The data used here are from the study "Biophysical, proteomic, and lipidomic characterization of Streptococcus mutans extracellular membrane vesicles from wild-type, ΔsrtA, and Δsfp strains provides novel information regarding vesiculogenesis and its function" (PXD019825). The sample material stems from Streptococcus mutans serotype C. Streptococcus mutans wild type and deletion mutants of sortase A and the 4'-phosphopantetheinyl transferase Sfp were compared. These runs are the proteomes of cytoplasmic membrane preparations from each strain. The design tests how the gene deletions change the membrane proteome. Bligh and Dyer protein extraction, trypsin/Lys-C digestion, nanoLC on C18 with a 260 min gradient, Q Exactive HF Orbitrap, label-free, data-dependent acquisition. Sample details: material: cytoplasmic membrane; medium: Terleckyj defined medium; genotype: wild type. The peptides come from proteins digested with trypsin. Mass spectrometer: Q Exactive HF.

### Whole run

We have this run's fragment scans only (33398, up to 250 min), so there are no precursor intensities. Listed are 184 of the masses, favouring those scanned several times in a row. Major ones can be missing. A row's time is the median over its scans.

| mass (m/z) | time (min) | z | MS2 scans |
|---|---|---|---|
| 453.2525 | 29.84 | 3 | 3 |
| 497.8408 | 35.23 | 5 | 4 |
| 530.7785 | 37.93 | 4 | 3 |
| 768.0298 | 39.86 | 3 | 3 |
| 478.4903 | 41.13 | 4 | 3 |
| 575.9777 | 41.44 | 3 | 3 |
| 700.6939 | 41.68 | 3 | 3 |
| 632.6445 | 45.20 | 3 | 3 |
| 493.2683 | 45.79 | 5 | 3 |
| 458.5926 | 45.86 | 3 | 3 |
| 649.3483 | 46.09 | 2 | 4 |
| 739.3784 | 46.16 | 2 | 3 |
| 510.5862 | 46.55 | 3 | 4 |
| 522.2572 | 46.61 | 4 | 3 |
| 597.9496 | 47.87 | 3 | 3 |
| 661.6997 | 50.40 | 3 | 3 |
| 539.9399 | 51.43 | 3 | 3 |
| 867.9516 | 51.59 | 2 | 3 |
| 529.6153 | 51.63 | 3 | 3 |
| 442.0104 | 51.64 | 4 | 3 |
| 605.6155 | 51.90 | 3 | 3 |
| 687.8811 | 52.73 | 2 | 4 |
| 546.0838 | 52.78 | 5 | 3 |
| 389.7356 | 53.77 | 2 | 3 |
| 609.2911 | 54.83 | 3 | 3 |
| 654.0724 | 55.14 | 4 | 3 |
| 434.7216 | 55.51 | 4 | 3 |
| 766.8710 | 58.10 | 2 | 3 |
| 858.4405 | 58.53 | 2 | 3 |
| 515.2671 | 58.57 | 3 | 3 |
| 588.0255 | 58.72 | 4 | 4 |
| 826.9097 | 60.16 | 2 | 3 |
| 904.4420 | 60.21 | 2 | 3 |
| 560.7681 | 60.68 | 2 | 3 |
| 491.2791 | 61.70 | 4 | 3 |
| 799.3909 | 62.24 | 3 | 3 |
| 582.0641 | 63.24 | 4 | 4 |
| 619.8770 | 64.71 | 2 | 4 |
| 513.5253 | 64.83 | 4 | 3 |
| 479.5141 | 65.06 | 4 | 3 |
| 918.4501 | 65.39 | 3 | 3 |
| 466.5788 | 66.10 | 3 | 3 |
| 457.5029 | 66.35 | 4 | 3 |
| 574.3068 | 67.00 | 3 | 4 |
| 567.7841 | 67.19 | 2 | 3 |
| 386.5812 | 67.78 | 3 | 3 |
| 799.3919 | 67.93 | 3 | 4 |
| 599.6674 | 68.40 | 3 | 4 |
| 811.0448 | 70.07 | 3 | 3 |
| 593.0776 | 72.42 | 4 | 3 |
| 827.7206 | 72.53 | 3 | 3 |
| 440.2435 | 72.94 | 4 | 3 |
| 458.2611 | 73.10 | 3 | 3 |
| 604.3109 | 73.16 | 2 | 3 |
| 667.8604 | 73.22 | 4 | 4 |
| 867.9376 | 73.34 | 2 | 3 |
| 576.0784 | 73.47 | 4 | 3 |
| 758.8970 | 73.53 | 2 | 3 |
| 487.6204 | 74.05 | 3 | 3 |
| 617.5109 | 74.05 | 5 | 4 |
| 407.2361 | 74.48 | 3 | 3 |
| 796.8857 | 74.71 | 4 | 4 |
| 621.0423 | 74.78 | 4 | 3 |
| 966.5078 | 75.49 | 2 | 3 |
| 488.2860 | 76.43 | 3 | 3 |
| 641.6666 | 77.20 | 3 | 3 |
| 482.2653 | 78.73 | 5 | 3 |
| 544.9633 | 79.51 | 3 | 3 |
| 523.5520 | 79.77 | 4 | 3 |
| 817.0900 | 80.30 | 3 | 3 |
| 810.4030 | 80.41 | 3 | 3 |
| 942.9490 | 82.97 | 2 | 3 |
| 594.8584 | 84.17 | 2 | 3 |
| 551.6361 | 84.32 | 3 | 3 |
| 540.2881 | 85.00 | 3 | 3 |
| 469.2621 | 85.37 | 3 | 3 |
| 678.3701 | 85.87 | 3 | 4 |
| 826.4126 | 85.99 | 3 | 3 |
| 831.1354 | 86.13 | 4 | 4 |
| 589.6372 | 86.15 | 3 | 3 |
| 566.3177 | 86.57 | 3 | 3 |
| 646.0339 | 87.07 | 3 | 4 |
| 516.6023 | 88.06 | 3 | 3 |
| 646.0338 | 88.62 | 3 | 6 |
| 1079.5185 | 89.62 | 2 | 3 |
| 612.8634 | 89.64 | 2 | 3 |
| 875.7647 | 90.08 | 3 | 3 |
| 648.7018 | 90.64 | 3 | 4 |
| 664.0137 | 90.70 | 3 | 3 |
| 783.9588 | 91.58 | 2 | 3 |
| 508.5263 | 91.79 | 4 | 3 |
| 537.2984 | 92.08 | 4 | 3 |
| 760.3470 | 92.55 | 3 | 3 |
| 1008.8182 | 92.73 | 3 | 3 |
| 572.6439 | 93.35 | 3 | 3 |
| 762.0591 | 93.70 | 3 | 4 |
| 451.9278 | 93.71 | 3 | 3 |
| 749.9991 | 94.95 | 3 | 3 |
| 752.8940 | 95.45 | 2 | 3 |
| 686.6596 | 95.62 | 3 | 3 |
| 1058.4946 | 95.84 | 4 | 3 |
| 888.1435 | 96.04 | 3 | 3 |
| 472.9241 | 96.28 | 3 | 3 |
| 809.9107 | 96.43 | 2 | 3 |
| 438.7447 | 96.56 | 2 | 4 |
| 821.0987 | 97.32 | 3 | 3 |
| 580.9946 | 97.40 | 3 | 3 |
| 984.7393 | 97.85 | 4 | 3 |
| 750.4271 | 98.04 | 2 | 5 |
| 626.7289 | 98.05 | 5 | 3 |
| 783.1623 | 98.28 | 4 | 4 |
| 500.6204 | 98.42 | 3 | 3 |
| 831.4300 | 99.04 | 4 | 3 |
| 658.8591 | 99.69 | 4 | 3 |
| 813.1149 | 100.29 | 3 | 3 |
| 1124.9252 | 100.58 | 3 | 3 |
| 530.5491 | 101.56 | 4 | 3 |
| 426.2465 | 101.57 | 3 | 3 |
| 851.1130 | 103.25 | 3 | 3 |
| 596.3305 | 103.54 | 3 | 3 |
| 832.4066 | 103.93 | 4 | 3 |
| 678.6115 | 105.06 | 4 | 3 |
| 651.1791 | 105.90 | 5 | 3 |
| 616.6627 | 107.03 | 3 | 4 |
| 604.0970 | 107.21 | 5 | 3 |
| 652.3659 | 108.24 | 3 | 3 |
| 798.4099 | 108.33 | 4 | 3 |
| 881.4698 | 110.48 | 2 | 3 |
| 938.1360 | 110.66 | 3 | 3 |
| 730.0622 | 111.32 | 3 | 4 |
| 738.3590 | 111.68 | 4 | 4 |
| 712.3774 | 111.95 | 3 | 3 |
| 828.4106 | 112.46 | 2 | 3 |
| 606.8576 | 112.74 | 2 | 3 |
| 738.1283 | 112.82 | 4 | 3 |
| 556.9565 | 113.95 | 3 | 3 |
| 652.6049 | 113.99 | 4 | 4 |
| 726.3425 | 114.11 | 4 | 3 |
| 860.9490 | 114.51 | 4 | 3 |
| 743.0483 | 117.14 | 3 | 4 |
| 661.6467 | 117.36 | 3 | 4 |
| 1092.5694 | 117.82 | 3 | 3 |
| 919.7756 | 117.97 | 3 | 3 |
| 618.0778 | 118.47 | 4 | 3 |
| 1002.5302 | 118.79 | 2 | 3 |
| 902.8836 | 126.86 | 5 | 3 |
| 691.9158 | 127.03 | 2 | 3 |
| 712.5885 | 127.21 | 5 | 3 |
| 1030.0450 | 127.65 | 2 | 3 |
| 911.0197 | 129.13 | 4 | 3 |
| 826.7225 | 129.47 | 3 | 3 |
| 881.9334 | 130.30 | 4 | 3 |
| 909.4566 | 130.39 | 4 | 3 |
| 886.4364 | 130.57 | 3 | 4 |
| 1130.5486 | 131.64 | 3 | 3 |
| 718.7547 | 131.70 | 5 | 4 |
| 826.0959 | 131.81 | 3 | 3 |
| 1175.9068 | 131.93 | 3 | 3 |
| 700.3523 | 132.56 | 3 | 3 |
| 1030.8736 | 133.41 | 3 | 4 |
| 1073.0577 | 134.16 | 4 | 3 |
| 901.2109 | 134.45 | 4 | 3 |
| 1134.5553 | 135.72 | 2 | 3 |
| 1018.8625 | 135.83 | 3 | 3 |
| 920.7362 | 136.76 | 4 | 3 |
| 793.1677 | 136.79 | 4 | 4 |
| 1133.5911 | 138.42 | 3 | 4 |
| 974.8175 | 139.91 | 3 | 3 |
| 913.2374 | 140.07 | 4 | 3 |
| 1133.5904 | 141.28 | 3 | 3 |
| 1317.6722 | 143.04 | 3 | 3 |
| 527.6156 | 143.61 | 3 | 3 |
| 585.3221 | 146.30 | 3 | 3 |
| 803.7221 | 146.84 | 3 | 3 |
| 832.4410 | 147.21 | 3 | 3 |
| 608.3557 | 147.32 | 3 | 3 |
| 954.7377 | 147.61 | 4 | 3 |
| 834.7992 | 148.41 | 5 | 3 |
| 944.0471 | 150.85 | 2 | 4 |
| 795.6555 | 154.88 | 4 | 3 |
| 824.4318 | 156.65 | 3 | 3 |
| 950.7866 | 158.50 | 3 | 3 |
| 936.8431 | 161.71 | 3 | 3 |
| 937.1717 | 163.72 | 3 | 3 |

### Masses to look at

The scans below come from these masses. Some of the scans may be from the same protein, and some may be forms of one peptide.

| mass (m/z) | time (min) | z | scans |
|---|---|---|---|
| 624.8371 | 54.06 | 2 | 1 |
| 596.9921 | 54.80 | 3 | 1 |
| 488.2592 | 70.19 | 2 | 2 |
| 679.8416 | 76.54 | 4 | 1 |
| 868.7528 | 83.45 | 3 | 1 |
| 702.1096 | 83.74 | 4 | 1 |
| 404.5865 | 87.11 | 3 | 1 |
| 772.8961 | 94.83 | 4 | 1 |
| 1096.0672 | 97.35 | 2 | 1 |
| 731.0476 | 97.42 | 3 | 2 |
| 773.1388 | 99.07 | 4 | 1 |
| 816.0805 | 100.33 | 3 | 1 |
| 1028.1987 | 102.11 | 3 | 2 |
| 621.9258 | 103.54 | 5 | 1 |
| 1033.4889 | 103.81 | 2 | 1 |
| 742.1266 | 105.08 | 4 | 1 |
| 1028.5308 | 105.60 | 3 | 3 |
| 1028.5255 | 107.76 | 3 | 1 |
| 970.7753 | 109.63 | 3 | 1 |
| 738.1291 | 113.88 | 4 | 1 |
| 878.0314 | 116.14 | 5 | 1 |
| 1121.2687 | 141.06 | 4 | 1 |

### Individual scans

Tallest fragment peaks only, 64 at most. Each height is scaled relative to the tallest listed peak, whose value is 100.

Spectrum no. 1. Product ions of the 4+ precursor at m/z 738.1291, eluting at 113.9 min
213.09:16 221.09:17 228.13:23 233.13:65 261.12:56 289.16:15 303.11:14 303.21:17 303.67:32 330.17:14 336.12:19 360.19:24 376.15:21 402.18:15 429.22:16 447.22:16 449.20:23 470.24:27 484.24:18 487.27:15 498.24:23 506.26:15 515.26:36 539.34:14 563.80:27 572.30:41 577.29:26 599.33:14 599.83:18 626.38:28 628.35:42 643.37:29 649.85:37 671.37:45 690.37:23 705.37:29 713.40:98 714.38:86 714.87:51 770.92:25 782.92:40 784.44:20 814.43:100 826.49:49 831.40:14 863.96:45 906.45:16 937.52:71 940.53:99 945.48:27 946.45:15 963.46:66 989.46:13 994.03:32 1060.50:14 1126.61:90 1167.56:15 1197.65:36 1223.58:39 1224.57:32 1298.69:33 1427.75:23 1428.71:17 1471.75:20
Match: LGMNVLGYDPYVSIETAWNISSHVKR
Reliability: 99%
Next best: n/a
From: D-3-phosphoglycerate dehydrogenase (IGS65_000500, A0AAX1K2S6)
Ions assigned: int. DP at 213.09, int. GY at 221.09, int. NI at 228.13, int. PY-28 at 233.13, int. PY at 261.12, int. GMN at 303.11, y2 at 303.21, int. SIE at 330.17, int. GYD at 336.12, int. PYV at 360.19, int. YDP at 376.15, int. GMNV at 402.18, int. PYVS at 447.22, int. LGYD at 449.20, a5 at 487.27, b5-17 at 498.24, b5 at 515.26, y4 at 539.34, y9^2 at 563.80, y10^2 at 599.33, y10^2 M+1 at 599.83, y5 at 626.38, b6 at 628.35, y11^2 at 649.85, y12-18^2 at 705.37, y6 at 713.40, y12^2 at 714.38, y13^2 at 770.92, y14^2 at 814.43, y7 at 826.49, b8-17 at 831.40, y15^2 at 863.96, y8 at 940.53, b9 at 963.46, y17^2 at 994.03, b10 at 1060.50, y9 at 1126.61, y10 at 1197.65, b11 at 1223.58, y11 at 1298.69, y12 at 1427.75
Probable second peptide in the scan: GVEQILNQYFNSELASGNTK [z=3] - y5 at 506.26, y6 at 577.29, y7 at 690.37, y9 at 906.45, y11 at 1167.56

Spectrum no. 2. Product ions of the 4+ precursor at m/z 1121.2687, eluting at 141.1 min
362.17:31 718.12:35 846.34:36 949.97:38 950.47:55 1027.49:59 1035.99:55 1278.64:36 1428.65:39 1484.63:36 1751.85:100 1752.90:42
Match: VFVDYLNNC[Carbamidomethyl]TEEVILDDQGWGDFPVQEASLSAWVNKDAH as its M+1 isotope
Reliability: 30%
Next best: VFVDYLNN[Deamidated]C[Carbamidomethyl]TEEVILDDQGWGDFPVQEASLSAWVNKDAH (confidence 10%); VFVDYLN[Deamidated]NC[Carbamidomethyl]TEEVILDDQGWGDFPVQEASLSAWVNKDAH (confidence 10%); VFVDYLNNC[Carbamidomethyl]TEEVILDDQ[Deamidated]GWGDFPVQEASLSAWVNKDAH (confidence 5%)
The 1 Da shift has two readings: isotope or deamidation.
From: Alpha-amylase (IGS65_000785, A0AAX1K3C9), if the peptide is right
Ions assigned (first sequence): y17^2 at 949.97, y17^2 M+1 at 950.47, y9 at 1027.49, y19^2 at 1035.99, b12 at 1484.63, y16 at 1751.85

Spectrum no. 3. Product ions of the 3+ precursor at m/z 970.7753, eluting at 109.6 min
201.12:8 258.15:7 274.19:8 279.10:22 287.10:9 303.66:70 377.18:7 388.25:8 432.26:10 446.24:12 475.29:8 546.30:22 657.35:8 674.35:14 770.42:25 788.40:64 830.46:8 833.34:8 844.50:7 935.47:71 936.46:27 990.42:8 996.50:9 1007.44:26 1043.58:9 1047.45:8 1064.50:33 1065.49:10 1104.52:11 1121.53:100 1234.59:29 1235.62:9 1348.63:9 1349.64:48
Match: GTGSNDVGYGVYDLYDLGEFNQNGTVR
Reliability: 90%
Next best: n/a
From: Alpha-amylase (IGS65_000785, A0AAX1K3C9)
Ions assigned: int. TV at 201.12, int. GTV at 258.15, y2 at 274.19, int. YD at 279.10, int. VGYG at 377.18, y4 at 432.26, y5 at 546.30, y6 at 674.35, y7 at 788.40, b9-18 at 833.34, y8 at 935.47, b11-17 at 990.42, b11 at 1007.44, y9 at 1064.50, y10-17 at 1104.52, y10 at 1121.53, y11 at 1234.59, y12 at 1349.64
Probable second peptide in the scan: MKVNILMSTYNGQEFIAQQIQSIQK [z=3] - y3 at 388.25, y4 at 475.29, b7 at 830.46, y9 at 1043.58

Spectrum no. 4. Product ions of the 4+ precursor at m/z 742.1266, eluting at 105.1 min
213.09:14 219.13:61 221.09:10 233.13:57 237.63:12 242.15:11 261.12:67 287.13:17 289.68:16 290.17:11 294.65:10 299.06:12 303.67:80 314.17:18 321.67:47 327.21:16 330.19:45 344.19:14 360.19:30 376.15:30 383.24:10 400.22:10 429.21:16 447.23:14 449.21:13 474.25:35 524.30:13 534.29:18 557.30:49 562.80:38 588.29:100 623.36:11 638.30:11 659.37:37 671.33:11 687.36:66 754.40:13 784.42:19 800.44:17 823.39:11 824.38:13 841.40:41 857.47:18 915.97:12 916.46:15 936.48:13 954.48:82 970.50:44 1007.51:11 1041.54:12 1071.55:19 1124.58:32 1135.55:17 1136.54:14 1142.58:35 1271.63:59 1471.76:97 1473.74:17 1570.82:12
Match: RLGM[Oxidation]NVLGYDPYVSIETAWNISSHVK
Reliability: 99%
Next best: n/a
From: D-3-phosphoglycerate dehydrogenase (IGS65_000500, A0AAX1K2S6)
Ions assigned: int. DP at 213.09, int. GY at 221.09, int. PY-28 at 233.13, b4^2 at 237.63, int. PY at 261.12, b5^2 at 294.65, b3 at 327.21, b6^2 at 344.19, int. PYV at 360.19, int. YDP at 376.15, y3 at 383.24, b4 at 474.25, y5 at 557.30, y10-18^2 at 562.80, b5 at 588.29, b6-64 at 623.36, a6 at 659.37, b6 at 687.36, y7 at 784.42, b7 at 800.44, b8 at 857.47, y16^2 at 915.97, y8 at 970.50, y9 at 1041.54, b10-64 at 1071.55, y10-18 at 1124.58, b10 at 1135.55, y10 at 1142.58, y11 at 1271.63, y13 at 1471.76, y14 at 1570.82

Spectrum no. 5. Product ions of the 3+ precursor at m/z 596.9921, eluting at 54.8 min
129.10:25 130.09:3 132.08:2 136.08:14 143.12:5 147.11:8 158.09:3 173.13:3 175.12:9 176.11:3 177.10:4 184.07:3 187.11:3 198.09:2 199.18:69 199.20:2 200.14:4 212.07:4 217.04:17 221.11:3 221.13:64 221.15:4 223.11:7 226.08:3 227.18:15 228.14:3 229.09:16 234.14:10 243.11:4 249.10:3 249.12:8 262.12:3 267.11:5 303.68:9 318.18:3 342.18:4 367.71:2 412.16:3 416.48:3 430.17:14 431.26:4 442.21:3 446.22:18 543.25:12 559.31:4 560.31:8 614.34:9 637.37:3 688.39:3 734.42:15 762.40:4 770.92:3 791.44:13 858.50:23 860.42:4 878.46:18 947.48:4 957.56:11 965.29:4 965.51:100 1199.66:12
Match: TFNNINQVGLKELGNK
Reliability: 99%
Next best: n/a
From: D-3-phosphoglycerate dehydrogenase (IGS65_000500, A0AAX1K2S6)
Ions assigned: y1-18 at 129.10, y1-17 at 130.09, y1 at 147.11, a2 at 221.13, b2 at 249.12, y3 at 318.18, int. NNI at 342.18, y4 at 431.26, y5 at 560.31, y6 at 688.39, y14-17^2 at 762.40, y14^2 at 770.92, y8 at 858.50, y9 at 957.56, y11 at 1199.66

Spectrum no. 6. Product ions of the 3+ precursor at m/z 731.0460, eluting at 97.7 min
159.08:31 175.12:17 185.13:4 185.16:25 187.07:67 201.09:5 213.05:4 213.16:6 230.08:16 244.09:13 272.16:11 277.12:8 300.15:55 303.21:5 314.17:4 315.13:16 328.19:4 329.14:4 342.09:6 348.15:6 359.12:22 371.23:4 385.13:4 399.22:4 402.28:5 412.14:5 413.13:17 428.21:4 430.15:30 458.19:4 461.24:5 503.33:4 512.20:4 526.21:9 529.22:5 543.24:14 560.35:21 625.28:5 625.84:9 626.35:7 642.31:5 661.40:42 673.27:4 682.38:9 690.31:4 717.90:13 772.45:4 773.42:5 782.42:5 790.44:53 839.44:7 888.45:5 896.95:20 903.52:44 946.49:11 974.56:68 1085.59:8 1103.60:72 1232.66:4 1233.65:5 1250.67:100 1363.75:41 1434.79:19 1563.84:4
Match: GELVDNEALFEALETGTVKR
Reliability: 99%
Next best: n/a
From: D-3-phosphoglycerate dehydrogenase (IGS65_000500, A0AAX1K2S6)
Ions assigned: a2 at 159.08, y1 at 175.12, int. AL at 185.13, int. LV-28 at 185.16, b2 at 187.07, int. EA at 201.09, int. LV at 213.16, int. DN at 230.08, int. NE at 244.09, a3 at 272.16, int. FE at 277.12, b3 at 300.15, y2 at 303.21, int. EAL at 314.17, int. NEA at 315.13, int. LVD at 328.19, int. VDN at 329.14, int. FEA at 348.15, int. DNE at 359.12, a4 at 371.23, b4 at 399.22, y3 at 402.28, int. NEAL at 428.21, int. DNEA at 430.15, int. VDNE at 458.19, int. EALF at 461.24, y4 at 503.33, y5 at 560.35, y11^2 at 625.84, y6 at 661.40, y12^2 at 682.38, y13^2 at 717.90, y14^2 at 782.42, y7 at 790.44, y15^2 at 839.44, y16-17^2 at 888.45, y16^2 at 896.95, y8 at 903.52, y17^2 at 946.49, y9 at 974.56, y10-18 at 1085.59, y10 at 1103.60, y11-18 at 1232.66, y11-17 at 1233.65, y11 at 1250.67, y12 at 1363.75, y13 at 1434.79, y14 at 1563.84

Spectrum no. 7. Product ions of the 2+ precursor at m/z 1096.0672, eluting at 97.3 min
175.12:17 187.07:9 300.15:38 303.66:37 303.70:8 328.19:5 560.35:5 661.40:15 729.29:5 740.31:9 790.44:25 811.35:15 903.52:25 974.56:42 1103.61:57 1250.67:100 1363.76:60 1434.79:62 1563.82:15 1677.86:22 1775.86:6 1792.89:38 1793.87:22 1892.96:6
The same neutral mass as scan 6, in a different charge state and at about the same time. The peaks in common include that scan's y7, y8, y9, y10, y11, y12, y13 and y14.
Match: GELVDNEALFEALETGTVKR
Reliability: 99%
Next best: n/a
From: D-3-phosphoglycerate dehydrogenase (IGS65_000500, A0AAX1K2S6)
Ions assigned: y1 at 175.12, b2 at 187.07, b3 at 300.15, int. LVD at 328.19, y5 at 560.35, y6 at 661.40, b7-17 at 740.31, y7 at 790.44, b8-17 at 811.35, y8 at 903.52, y9 at 974.56, y10 at 1103.61, y11 at 1250.67, y12 at 1363.76, y13 at 1434.79, y14 at 1563.82, y15 at 1677.86, y16-17 at 1775.86, y16 at 1792.89

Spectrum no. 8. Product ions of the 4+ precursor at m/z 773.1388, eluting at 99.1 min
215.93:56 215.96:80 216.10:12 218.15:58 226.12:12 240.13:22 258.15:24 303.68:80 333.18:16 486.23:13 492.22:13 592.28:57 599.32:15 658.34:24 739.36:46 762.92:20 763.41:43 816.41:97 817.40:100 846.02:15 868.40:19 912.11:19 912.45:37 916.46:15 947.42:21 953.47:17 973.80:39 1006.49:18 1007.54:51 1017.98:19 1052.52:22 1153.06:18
Match: RVN[Deamidated]DLKDIFENSDYITIHVPLNDETK
Reliability: 45%
Next best: R[Deamidated]VNDLKDIFENSDYITIHVPLNDETK (confidence 10%)
The fragments leave the site open.
From: D-3-phosphoglycerate dehydrogenase (IGS65_000500, A0AAX1K2S6), if the peptide is right
Ions assigned (first sequence): b4 at 486.23, y4 at 492.22, b5 at 599.32, y13-18^2 at 762.92, y7 at 816.41, b15^2 at 912.45, y9 at 1052.52

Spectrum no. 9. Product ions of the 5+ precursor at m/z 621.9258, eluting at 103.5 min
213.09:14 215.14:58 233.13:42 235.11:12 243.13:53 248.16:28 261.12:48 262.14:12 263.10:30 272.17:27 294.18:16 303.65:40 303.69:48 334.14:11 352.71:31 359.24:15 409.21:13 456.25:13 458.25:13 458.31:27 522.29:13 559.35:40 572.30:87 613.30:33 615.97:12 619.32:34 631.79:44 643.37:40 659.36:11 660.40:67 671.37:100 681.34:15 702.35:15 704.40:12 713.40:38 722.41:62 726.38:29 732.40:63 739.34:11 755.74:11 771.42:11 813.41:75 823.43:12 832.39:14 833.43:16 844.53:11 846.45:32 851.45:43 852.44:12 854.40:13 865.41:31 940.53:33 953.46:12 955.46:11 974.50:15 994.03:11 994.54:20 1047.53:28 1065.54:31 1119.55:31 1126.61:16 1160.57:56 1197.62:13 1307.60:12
Relative to scan 1, the neutral mass is about 156.11 Da heavier. Shared peaks include scan 1's y6, y8, y9 and y17^2. Moved by the same mass: that scan's b5 to 671.37 (b6 here), b9 to 1119.55 (b10 here).
Match: RLGMNVLGYDPYVSIETAWNISSHVKR
Reliability: 90%
Next best: n/a
From: D-3-phosphoglycerate dehydrogenase (IGS65_000500, A0AAX1K2S6)
Ions assigned: b4 at 458.25, b5 at 572.30, a6 at 643.37, b6 at 671.37, b12-18^2 at 681.34, y6 at 713.40, y8 at 940.53, y17^2 at 994.03, b10 at 1119.55, y9 at 1126.61
Probable second peptide in the scan: AFKPEEYWSIDGFFK [z=3] - y2 at 294.18, b6 at 702.35, y6 at 726.38, y7 at 813.41, b7 at 865.41

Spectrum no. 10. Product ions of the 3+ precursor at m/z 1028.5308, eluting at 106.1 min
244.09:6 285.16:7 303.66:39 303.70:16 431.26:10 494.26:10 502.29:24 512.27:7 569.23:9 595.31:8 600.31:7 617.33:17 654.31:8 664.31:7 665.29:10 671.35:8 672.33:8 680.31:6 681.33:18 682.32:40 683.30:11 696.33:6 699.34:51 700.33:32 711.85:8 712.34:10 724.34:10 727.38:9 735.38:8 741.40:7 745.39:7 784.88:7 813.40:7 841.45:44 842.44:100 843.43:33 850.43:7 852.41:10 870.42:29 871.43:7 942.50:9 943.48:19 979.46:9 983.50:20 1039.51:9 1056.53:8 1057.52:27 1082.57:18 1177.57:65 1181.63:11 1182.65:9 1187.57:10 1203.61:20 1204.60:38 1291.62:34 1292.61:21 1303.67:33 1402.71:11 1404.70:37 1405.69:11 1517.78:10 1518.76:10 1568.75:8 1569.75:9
Match: AGAGTNNIPITEATEAGIVVFNTPGAN[Deamidated]ANAVK
Reliability: 90%
Next best: n/a
From: D-3-phosphoglycerate dehydrogenase (IGS65_000500, A0AAX1K2S6)
Ions assigned: int. GAN[Deamidated] at 244.09, int. NAV at 285.16, y4 at 431.26, y5 at 502.29, int. PITEA at 512.27, b7-17 at 569.23, y6 at 617.33, y7-17 at 671.35, b8-18 at 681.33, b8-17 at 682.32, b8 at 699.34, y8 at 745.39, y9 at 842.44, y10 at 943.48, y11-18 at 1039.51, y11 at 1057.52, y12-17 at 1187.57, y12 at 1204.60, y13 at 1303.67, y14 at 1402.71, y28-17^2 at 1405.69, b17 at 1568.75, b17 M+1 at 1569.75

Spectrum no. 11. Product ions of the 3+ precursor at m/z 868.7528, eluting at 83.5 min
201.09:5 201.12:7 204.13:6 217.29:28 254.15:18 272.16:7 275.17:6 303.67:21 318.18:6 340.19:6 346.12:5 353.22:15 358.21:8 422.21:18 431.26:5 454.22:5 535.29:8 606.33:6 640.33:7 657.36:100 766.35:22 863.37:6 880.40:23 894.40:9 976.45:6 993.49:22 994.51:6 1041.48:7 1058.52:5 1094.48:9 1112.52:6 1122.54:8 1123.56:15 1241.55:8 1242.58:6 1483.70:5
Match: GITVFPHVGGSTEEAELNC[Carbamidomethyl]AIM[Oxidation]AGK
Reliability: 90%
Next best: n/a
From: D-3-phosphoglycerate dehydrogenase (IGS65_000500, A0AAX1K2S6)
Ions assigned: int. EA at 201.09, int. TV at 201.12, y2 at 204.13, b3-18 at 254.15, b3 at 272.16, y3 at 275.17, y6^2 at 303.67, int. NC[Carbamidomethyl]A at 346.12, b4-18 at 353.22, y4-64 at 358.21, y4 at 422.21, y5 at 535.29, y6 at 606.33, y7 at 766.35, y8-17 at 863.37, y8 at 880.40, y9-17 at 976.45, y9 at 993.49, y10-64 at 1058.52

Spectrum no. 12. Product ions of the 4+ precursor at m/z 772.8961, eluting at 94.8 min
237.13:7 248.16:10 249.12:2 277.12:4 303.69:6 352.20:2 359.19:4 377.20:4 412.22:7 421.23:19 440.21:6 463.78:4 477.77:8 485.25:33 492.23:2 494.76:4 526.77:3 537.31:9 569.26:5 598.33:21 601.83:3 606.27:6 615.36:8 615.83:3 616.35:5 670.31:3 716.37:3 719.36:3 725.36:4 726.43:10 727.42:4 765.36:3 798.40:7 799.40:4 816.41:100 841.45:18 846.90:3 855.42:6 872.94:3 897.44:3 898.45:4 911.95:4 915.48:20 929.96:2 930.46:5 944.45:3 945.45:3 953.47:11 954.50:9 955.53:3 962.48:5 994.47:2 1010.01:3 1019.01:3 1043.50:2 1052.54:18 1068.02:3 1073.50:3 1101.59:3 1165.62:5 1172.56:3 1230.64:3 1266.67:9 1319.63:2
Match: RVNDLKDIFENSDYITIHVPLNDETK
Reliability: 99%
Next best: n/a
From: D-3-phosphoglycerate dehydrogenase (IGS65_000500, A0AAX1K2S6)
Ions assigned: int. HV at 237.13, y2 at 248.16, int. FE-28 at 249.12, int. FE at 277.12, int. TIH at 352.20, y3-18 at 359.19, y3 at 377.20, b7-18^2 at 412.22, b7^2 at 421.23, int. PLND at 440.21, b8^2 at 477.77, b4 at 485.25, y4 at 492.23, y9^2 at 526.77, int. PLNDE at 569.26, b5 at 598.33, y5 at 606.27, b10^2 at 615.83, int. PLNDET at 670.31, b12^2 at 716.37, y6 at 719.36, b18^3 at 725.36, b6 at 726.43, b13-17^2 at 765.36, y7-18 at 798.40, y7 at 816.41, b7 at 841.45, b14-17^2 at 846.90, b14^2 at 855.42, y15^2 at 872.94, y8-17 at 898.45, b15^2 at 911.95, y8 at 915.48, y16^2 at 929.96, y16^2 M+1 at 930.46, b16-18^2 at 953.47, b16^2 at 962.48, y17^2 at 994.47, b17-18^2 at 1010.01, b17^2 at 1019.01, y9 at 1052.54, y18^2 at 1068.02, b9 at 1101.59, y10 at 1165.62, b10 at 1230.64, y11 at 1266.67

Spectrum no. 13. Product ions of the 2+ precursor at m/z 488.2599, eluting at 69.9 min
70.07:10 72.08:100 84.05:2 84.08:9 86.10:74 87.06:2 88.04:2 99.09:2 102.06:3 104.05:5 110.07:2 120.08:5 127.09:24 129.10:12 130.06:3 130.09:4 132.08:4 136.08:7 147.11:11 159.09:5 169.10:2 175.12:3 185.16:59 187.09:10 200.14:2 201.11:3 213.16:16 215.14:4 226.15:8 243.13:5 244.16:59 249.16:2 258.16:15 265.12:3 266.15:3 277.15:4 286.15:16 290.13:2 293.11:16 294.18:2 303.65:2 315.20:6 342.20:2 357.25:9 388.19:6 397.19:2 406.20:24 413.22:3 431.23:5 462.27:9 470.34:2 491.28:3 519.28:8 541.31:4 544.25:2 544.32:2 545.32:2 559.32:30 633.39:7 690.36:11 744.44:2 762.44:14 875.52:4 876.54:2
Match: VWMPPAFK
Reliability: 99%
Next best: n/a
From: Alpha-amylase (IGS65_000785, A0AAX1K3C9)
Ions assigned: immonium P at 70.07, immonium V at 72.08, immonium K-17 at 84.08, immonium M at 104.05, immonium F at 120.08, y1-18 at 129.10, y1-17 at 130.09, y1 at 147.11, immonium W at 159.09, a2 at 258.16, int. PPA at 266.15, y2-17 at 277.15, b2 at 286.15, y2 at 294.18, int. MPPA at 397.19, int. PPAF at 413.22, y4 at 462.27, y5 at 559.32, y6 at 690.36
Probable second peptide in the scan: VLEYLLPK [z=2] - b2 at 213.16, y2 at 244.16, b3 at 342.20, y3 at 357.25, y4 at 470.34, y5 at 633.39, y6 at 762.44, y7 at 875.52

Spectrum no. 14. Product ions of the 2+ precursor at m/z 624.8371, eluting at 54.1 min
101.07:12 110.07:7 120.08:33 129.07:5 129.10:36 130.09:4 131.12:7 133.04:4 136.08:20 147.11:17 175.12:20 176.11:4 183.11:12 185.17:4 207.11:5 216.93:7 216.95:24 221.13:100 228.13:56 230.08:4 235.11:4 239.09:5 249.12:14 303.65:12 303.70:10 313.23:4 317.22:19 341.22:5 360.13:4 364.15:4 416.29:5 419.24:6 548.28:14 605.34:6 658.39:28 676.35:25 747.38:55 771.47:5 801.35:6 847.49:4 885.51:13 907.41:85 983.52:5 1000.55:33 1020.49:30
Match: TFN[Deamidated]NINQVGLK
Reliability: 90%
Next best: n/a
From: D-3-phosphoglycerate dehydrogenase (IGS65_000500, A0AAX1K2S6)
Ions assigned: immonium Q at 101.07, immonium F at 120.08, y1-18 at 129.10, y1-17 at 130.09, y1 at 147.11, a2 at 221.13, b2 at 249.12, y3 at 317.22, b3 at 364.15, y4 at 416.29, y6 at 658.39, y7 at 771.47, y8 at 885.51, y9-17 at 983.52, y9 at 1000.55

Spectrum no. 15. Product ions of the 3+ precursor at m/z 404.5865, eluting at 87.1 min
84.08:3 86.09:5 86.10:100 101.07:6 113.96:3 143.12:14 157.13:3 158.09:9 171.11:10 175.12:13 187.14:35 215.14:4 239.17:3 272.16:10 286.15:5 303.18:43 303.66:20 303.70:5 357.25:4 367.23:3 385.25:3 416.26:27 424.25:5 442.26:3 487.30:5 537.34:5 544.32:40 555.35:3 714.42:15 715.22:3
Match: TLGIIGLGAIGAR
Reliability: 99%
Next best: n/a
From: D-3-phosphoglycerate dehydrogenase (IGS65_000500, A0AAX1K2S6)
Ions assigned: immonium L/I at 86.10, int. LG-28 at 143.12, y1-17 at 158.09, int. LG at 171.11, y1 at 175.12, a2 at 187.14, b2 at 215.14, b3 at 272.16, y3-17 at 286.15, y3 at 303.18, a4 at 357.25, b4-18 at 367.23, b4 at 385.25, y4 at 416.26, y5 at 487.30, b6-18 at 537.34, y6 at 544.32, b6 at 555.35, y8 at 714.42

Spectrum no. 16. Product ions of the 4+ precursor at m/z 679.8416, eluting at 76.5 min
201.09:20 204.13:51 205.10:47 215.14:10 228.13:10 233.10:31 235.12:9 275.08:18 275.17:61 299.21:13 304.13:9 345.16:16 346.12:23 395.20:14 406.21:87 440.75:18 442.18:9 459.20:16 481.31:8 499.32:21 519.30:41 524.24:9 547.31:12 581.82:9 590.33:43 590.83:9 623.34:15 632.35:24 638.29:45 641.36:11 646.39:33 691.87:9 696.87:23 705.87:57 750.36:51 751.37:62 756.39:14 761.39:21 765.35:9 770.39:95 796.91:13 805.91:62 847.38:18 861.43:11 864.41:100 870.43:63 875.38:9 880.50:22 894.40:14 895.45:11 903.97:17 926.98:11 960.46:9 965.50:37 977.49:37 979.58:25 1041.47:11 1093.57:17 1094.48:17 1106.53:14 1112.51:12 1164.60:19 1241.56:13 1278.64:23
Match: KGITVFPHVGGSTEEAELNC[Carbamidomethyl]AIMAGK
Reliability: 99%
Next best: n/a
From: D-3-phosphoglycerate dehydrogenase (IGS65_000500, A0AAX1K2S6)
Ions assigned: int. EA at 201.09, y2 at 204.13, int. IT at 215.14, int. LN at 228.13, int. PH at 235.12, int. NC[Carbamidomethyl] at 275.08, y3 at 275.17, b3 at 299.21, int. C[Carbamidomethyl]AI at 345.16, int. NC[Carbamidomethyl]A at 346.12, y4 at 406.21, b8^2 at 440.75, b5-18 at 481.31, b5 at 499.32, y5 at 519.30, b11^2 at 547.31, b12-18^2 at 581.82, y6 at 590.33, b12^2 at 590.83, b13-18^2 at 632.35, b13^2 at 641.36, b6 at 646.39, b14-18^2 at 696.87, b14^2 at 705.87, y7 at 750.36, b15-18^2 at 761.39, b15^2 at 770.39, b16-18^2 at 796.91, b16^2 at 805.91, y8-17 at 847.38, b17-18^2 at 861.43, y8 at 864.41, b17^2 at 870.43, b8 at 880.50, b18^2 at 926.98, y9-17 at 960.46, y9 at 977.49, b9 at 979.58, y10 at 1106.53
Probable second peptide in the scan: TMATIDKNAQTLLNEYGR [z=3] - b2 at 233.10, b3 at 304.13, y3 at 395.20, y4 at 524.24, y5 at 638.29, y6 at 751.37, y8 at 965.50, y10 at 1164.60, y11 at 1278.64

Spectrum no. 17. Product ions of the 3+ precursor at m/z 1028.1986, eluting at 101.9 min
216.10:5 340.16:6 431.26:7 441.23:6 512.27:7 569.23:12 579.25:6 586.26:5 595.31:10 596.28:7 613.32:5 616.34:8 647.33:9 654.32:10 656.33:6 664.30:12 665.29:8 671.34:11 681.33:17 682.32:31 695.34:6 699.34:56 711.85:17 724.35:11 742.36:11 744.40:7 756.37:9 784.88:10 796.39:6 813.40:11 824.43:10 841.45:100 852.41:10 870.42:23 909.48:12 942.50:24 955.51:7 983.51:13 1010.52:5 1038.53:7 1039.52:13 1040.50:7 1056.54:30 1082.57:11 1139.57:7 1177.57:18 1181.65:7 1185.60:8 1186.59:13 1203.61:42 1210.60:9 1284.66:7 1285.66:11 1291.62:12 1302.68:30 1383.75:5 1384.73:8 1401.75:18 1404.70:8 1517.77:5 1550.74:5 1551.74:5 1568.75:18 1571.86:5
Relative to scan 10, the neutral mass is about 1.00 Da lighter. Recurring here: that scan's b8, b17 and y4. Shifted by that mass: that scan's y6 to 616.34, y8 to 744.40, y9 to 841.45, y10 to 942.50, y11 to 1056.54.
Match: AGAGTNNIPITEATEAGIVVFNTPGANANAVK
Reliability: 99%
Next best: n/a
From: D-3-phosphoglycerate dehydrogenase (IGS65_000500, A0AAX1K2S6)
Ions assigned: int. TN at 216.10, b5-18 at 340.16, y4 at 431.26, int. PITE at 441.23, int. PITEA at 512.27, b7-17 at 569.23, b7 at 586.26, int. PITEAT at 613.32, y6 at 616.34, a8 at 671.34, b8-18 at 681.33, b8-17 at 682.32, b8 at 699.34, y8 at 744.40, b9 at 796.39, y9-17 at 824.43, y9 at 841.45, b10 at 909.48, y10 at 942.50, b11 at 1010.52, y11-18 at 1038.53, y11-17 at 1039.52, y11 at 1056.54, b12 at 1139.57, y12-18 at 1185.60, y12-17 at 1186.59, y12 at 1203.61, b13 at 1210.60, y13-18 at 1284.66, y13-17 at 1285.66, y13 at 1302.68, y14-17 at 1384.73, y14 at 1401.75, b17-18 at 1550.74, b17-18 M+1 at 1551.74, b17 at 1568.75, y16 at 1571.86

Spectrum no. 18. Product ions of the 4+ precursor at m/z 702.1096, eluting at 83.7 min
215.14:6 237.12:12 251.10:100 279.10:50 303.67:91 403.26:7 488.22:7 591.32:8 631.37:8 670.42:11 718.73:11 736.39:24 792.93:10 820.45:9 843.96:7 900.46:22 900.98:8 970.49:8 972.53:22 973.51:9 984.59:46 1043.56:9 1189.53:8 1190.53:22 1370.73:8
Match: DYISANGWVNTLTGDDVPKQVEAGKK
Reliability: 90%
Next best: n/a
From: D-3-phosphoglycerate dehydrogenase (IGS65_000500, A0AAX1K2S6)
Ions assigned: int. TL at 215.14, a2 at 251.10, b2 at 279.10, y4 at 403.26, y11-17^2 at 591.32, y6 at 631.37, y14^2 at 736.39, y15^2 at 792.93, y9 at 984.59, y13 at 1370.73

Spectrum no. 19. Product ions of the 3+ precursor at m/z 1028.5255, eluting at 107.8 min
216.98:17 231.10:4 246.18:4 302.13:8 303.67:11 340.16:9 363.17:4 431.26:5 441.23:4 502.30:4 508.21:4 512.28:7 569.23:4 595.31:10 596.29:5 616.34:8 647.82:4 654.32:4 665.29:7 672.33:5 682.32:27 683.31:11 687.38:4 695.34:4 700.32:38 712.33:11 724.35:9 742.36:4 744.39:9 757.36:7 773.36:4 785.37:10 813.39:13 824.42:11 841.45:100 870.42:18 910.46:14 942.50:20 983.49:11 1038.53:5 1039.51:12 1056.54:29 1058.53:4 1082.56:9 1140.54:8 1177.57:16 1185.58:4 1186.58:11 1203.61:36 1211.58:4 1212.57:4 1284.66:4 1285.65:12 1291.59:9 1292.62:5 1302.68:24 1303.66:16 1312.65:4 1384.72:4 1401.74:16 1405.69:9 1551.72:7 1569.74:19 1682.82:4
Compared with scan 17, this peptide measures about 0.98 Da heavier. Shared peaks include scan 17's y6, y8, y9, y10, y11, y12, y13 and y14. Moved by the same mass: that scan's b8 to 700.32, b10 to 910.46, b12 to 1140.54, b13 to 1211.58, b17 to 1569.74.
Match: AGAGTNN[Deamidated]IPITEATEAGIVVFNTPGANANAVK
Reliability: 55%
Next best: AGAGTN[Deamidated]NIPITEATEAGIVVFNTPGANANAVK (confidence 40%)
The fragments leave the site open.
From: D-3-phosphoglycerate dehydrogenase (IGS65_000500, A0AAX1K2S6)
Ions assigned (first sequence): int. TE at 231.10, y2 at 246.18, int. TEA at 302.13, b5-18 at 340.16, int. FNT at 363.17, y4 at 431.26, int. PITE at 441.23, y5 at 502.30, b7-18 at 569.23, y6 at 616.34, a8 at 672.33, b8-18 at 682.32, y7 at 687.38, b8 at 700.32, y8 at 744.39, y9-17 at 824.42, y9 at 841.45, b10 at 910.46, y10 at 942.50, y11-18 at 1038.53, y11-17 at 1039.51, y11 at 1056.54, b12 at 1140.54, y12-18 at 1185.58, y12-17 at 1186.58, y12 at 1203.61, b13 at 1211.58, y13-18 at 1284.66, y13-17 at 1285.65, y13 at 1302.68, b14 at 1312.65, y14-17 at 1384.72, y14 at 1401.74, y28-17^2 at 1405.69, b17-18 at 1551.72, b17 at 1569.74, b18 at 1682.82

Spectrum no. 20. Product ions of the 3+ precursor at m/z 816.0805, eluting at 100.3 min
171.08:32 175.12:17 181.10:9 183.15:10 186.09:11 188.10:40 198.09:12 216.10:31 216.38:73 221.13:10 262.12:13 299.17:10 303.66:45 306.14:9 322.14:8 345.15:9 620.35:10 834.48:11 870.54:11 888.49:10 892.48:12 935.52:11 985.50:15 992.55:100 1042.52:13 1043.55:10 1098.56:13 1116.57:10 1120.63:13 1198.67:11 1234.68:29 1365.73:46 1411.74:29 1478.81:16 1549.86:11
Match: NTFNADSFALMNKGTTIINFAR
Reliability: 99%
Next best: n/a
From: D-3-phosphoglycerate dehydrogenase (IGS65_000500, A0AAX1K2S6)
Ions assigned: y1 at 175.12, int. NA at 186.09, a2 at 188.10, b2-18 at 198.09, b2 at 216.10, int. FN at 262.12, int. SFA at 306.14, b3-18 at 345.15, y5 at 620.35, y7 at 834.48, y16^2 at 892.48, y8 at 935.52, y18^2 at 985.50, y9 at 992.55, y19^2 at 1042.52, y10 at 1120.63, y11 at 1234.68, y12 at 1365.73, y13 at 1478.81, y14 at 1549.86

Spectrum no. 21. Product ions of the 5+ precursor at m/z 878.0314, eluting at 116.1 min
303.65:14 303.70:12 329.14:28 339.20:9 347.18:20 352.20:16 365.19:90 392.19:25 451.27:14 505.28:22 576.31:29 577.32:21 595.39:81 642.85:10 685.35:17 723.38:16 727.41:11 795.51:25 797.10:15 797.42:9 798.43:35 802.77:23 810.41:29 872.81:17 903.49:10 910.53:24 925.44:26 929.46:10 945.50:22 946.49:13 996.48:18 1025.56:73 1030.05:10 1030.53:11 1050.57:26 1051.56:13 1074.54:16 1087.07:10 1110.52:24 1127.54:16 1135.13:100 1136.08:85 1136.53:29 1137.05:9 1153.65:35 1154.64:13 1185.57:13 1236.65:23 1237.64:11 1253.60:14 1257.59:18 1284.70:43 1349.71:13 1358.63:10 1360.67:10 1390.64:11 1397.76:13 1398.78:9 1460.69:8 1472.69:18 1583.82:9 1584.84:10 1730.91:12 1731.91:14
Match: VNDLKDIFENSDYITIHVPLNDETKNTFNADSFALMNK
Reliability: 99%
Next best: n/a
From: D-3-phosphoglycerate dehydrogenase (IGS65_000500, A0AAX1K2S6)
Ions assigned: b3 at 329.14, int. TIH at 352.20, y3 at 392.19, int. TIHV at 451.27, y4 at 505.28, y5 at 576.31, b6 at 685.35, y6 at 723.38, b7 at 798.43, y7 at 810.41, y8 at 925.44, b24^3 at 929.46, b8 at 945.50, y9 at 996.48, b9 at 1074.54, y10 at 1110.52, y22^2 at 1253.60, y11 at 1257.59, y12 at 1358.63, y24^2 at 1360.67, b12 at 1390.64, y13 at 1472.69
Probable second peptide in the scan: INHPIQSIFWIMKDDSLPPLIR [z=3] - b3 at 365.19, y5 at 595.39, y7 at 795.51, y8 at 910.53, y9 at 1025.56, b9 at 1050.57, y10 at 1153.65, b10 at 1236.65, y11 at 1284.70

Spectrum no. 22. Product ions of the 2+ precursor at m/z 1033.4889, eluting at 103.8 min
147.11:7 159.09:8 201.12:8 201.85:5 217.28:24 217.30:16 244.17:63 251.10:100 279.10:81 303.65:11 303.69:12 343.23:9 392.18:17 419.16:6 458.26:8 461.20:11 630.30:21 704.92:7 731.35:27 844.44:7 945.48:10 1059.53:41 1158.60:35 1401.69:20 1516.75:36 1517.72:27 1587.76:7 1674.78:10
Match: DYISAN[Deamidated]GWVNTLTGDDVPK
Reliability: 98%
Next best: n/a
From: D-3-phosphoglycerate dehydrogenase (IGS65_000500, A0AAX1K2S6)
Ions assigned: y1 at 147.11, immonium W at 159.09, int. IS at 201.12, y2 at 244.17, a2 at 251.10, b2 at 279.10, y3 at 343.23, b3 at 392.18, y4 at 458.26, b4-18 at 461.20, y6 at 630.30, y7 at 731.35, y8 at 844.44, y9 at 945.48, y10 at 1059.53, y11 at 1158.60, y13 at 1401.69, y15 at 1587.76, y16 at 1674.78

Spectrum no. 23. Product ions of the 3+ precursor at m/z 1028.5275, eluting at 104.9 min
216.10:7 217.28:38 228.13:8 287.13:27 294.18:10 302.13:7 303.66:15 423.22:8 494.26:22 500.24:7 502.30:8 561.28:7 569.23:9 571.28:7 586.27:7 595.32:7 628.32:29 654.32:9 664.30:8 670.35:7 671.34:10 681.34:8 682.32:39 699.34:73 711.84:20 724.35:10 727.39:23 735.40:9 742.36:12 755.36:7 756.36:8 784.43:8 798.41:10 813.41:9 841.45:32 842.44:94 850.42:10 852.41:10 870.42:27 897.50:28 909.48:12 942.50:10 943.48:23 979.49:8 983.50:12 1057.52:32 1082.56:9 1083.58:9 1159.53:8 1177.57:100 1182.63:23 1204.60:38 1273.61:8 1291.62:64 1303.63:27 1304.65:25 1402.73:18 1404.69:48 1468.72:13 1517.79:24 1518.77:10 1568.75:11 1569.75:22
The same precursor as scan 10. The peaks in common include that scan's b8, b17, y5, y9, y10, y11, y12 and y14.
Match: AGAGTNNIPITEATEAGIVVFNTPGAN[Deamidated]ANAVK
Reliability: 80%
Next best: n/a
From: D-3-phosphoglycerate dehydrogenase (IGS65_000500, A0AAX1K2S6), if the peptide is right
Ions assigned: int. GAGT at 287.13, int. TEA at 302.13, y5 at 502.30, b7-17 at 569.23, b7 at 586.27, y7-17 at 671.34, b8-18 at 681.34, b8-17 at 682.32, b8 at 699.34, y9 at 842.44, b10 at 909.48, y10 at 943.48, y11 at 1057.52, y12 at 1204.60, y14 at 1402.73, b17 at 1568.75

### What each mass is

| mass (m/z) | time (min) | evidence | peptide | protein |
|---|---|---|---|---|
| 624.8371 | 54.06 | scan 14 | TFN[Deamidated]NINQVGLK | D-3-phosphoglycerate dehydrogenase (A0AAX1K2S6) |
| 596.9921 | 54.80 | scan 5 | TFNNINQVGLKELGNK | D-3-phosphoglycerate dehydrogenase (A0AAX1K2S6) |
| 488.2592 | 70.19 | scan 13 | VWMPPAFK | Alpha-amylase (A0AAX1K3C9) |
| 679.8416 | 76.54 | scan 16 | KGITVFPHVGGSTEEAELNC[Carbamidomethyl]AIMAGK | D-3-phosphoglycerate dehydrogenase (A0AAX1K2S6) |
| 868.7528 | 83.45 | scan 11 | GITVFPHVGGSTEEAELNC[Carbamidomethyl]AIM[Oxidation]AGK | D-3-phosphoglycerate dehydrogenase (A0AAX1K2S6) |
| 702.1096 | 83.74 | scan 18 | DYISANGWVNTLTGDDVPKQVEAGKK | D-3-phosphoglycerate dehydrogenase (A0AAX1K2S6) |
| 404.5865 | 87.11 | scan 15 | TLGIIGLGAIGAR | D-3-phosphoglycerate dehydrogenase (A0AAX1K2S6) |
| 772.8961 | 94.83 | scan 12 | RVNDLKDIFENSDYITIHVPLNDETK | D-3-phosphoglycerate dehydrogenase (A0AAX1K2S6) |
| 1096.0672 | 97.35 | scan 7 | GELVDNEALFEALETGTVKR | D-3-phosphoglycerate dehydrogenase (A0AAX1K2S6) |
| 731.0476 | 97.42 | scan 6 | GELVDNEALFEALETGTVKR | D-3-phosphoglycerate dehydrogenase (A0AAX1K2S6) |
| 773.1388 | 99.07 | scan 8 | RVN[Deamidated]DLKDIFENSDYITIHVPLNDETK (only a guess) | D-3-phosphoglycerate dehydrogenase (A0AAX1K2S6), if the peptide is right |
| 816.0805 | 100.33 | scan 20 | NTFNADSFALMNKGTTIINFAR | D-3-phosphoglycerate dehydrogenase (A0AAX1K2S6) |
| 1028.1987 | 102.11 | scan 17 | AGAGTNNIPITEATEAGIVVFNTPGANANAVK | D-3-phosphoglycerate dehydrogenase (A0AAX1K2S6) |
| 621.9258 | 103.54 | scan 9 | RLGMNVLGYDPYVSIETAWNISSHVKR | D-3-phosphoglycerate dehydrogenase (A0AAX1K2S6) |
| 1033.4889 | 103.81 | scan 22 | DYISAN[Deamidated]GWVNTLTGDDVPK | D-3-phosphoglycerate dehydrogenase (A0AAX1K2S6) |
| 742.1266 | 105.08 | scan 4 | RLGM[Oxidation]NVLGYDPYVSIETAWNISSHVK | D-3-phosphoglycerate dehydrogenase (A0AAX1K2S6) |
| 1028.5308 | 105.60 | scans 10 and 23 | AGAGTNNIPITEATEAGIVVFNTPGAN[Deamidated]ANAVK | D-3-phosphoglycerate dehydrogenase (A0AAX1K2S6) |
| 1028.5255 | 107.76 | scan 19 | AGAGTNN[Deamidated]IPITEATEAGIVVFNTPGANANAVK (site uncertain) | D-3-phosphoglycerate dehydrogenase (A0AAX1K2S6) |
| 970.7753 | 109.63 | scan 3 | GTGSNDVGYGVYDLYDLGEFNQNGTVR | Alpha-amylase (A0AAX1K3C9) |
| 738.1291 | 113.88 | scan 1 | LGMNVLGYDPYVSIETAWNISSHVKR | D-3-phosphoglycerate dehydrogenase (A0AAX1K2S6) |
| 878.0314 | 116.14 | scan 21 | VNDLKDIFENSDYITIHVPLNDETKNTFNADSFALMNK | D-3-phosphoglycerate dehydrogenase (A0AAX1K2S6) |
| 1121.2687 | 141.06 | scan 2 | VFVDYLNNC[Carbamidomethyl]TEEVILDDQGWGDFPVQEASLSAWVNKDAH as its M+1 isotope (only a guess) | Alpha-amylase (A0AAX1K3C9), if the peptide is right |

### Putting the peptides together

- Scans 1, 4, 5, 6, 7, 9, 10, 11, 12, 14, 15, 16, 17, 18, 19, 20, 21 and 22: 15 peptides of D-3-phosphoglycerate dehydrogenase (IGS65_000500, A0AAX1K2S6). These scans cover residues 7-22, 58-89, 102-127, 138-150, 157-250 and 264-289 of its 393 residues. Scans 8 and 23 may belong here too.
- Scans 3 and 13: 2 peptides of Alpha-amylase (IGS65_000785, A0AAX1K3C9). These scans cover residues 39-73 of its 486 residues. Scan 2 may belong here too.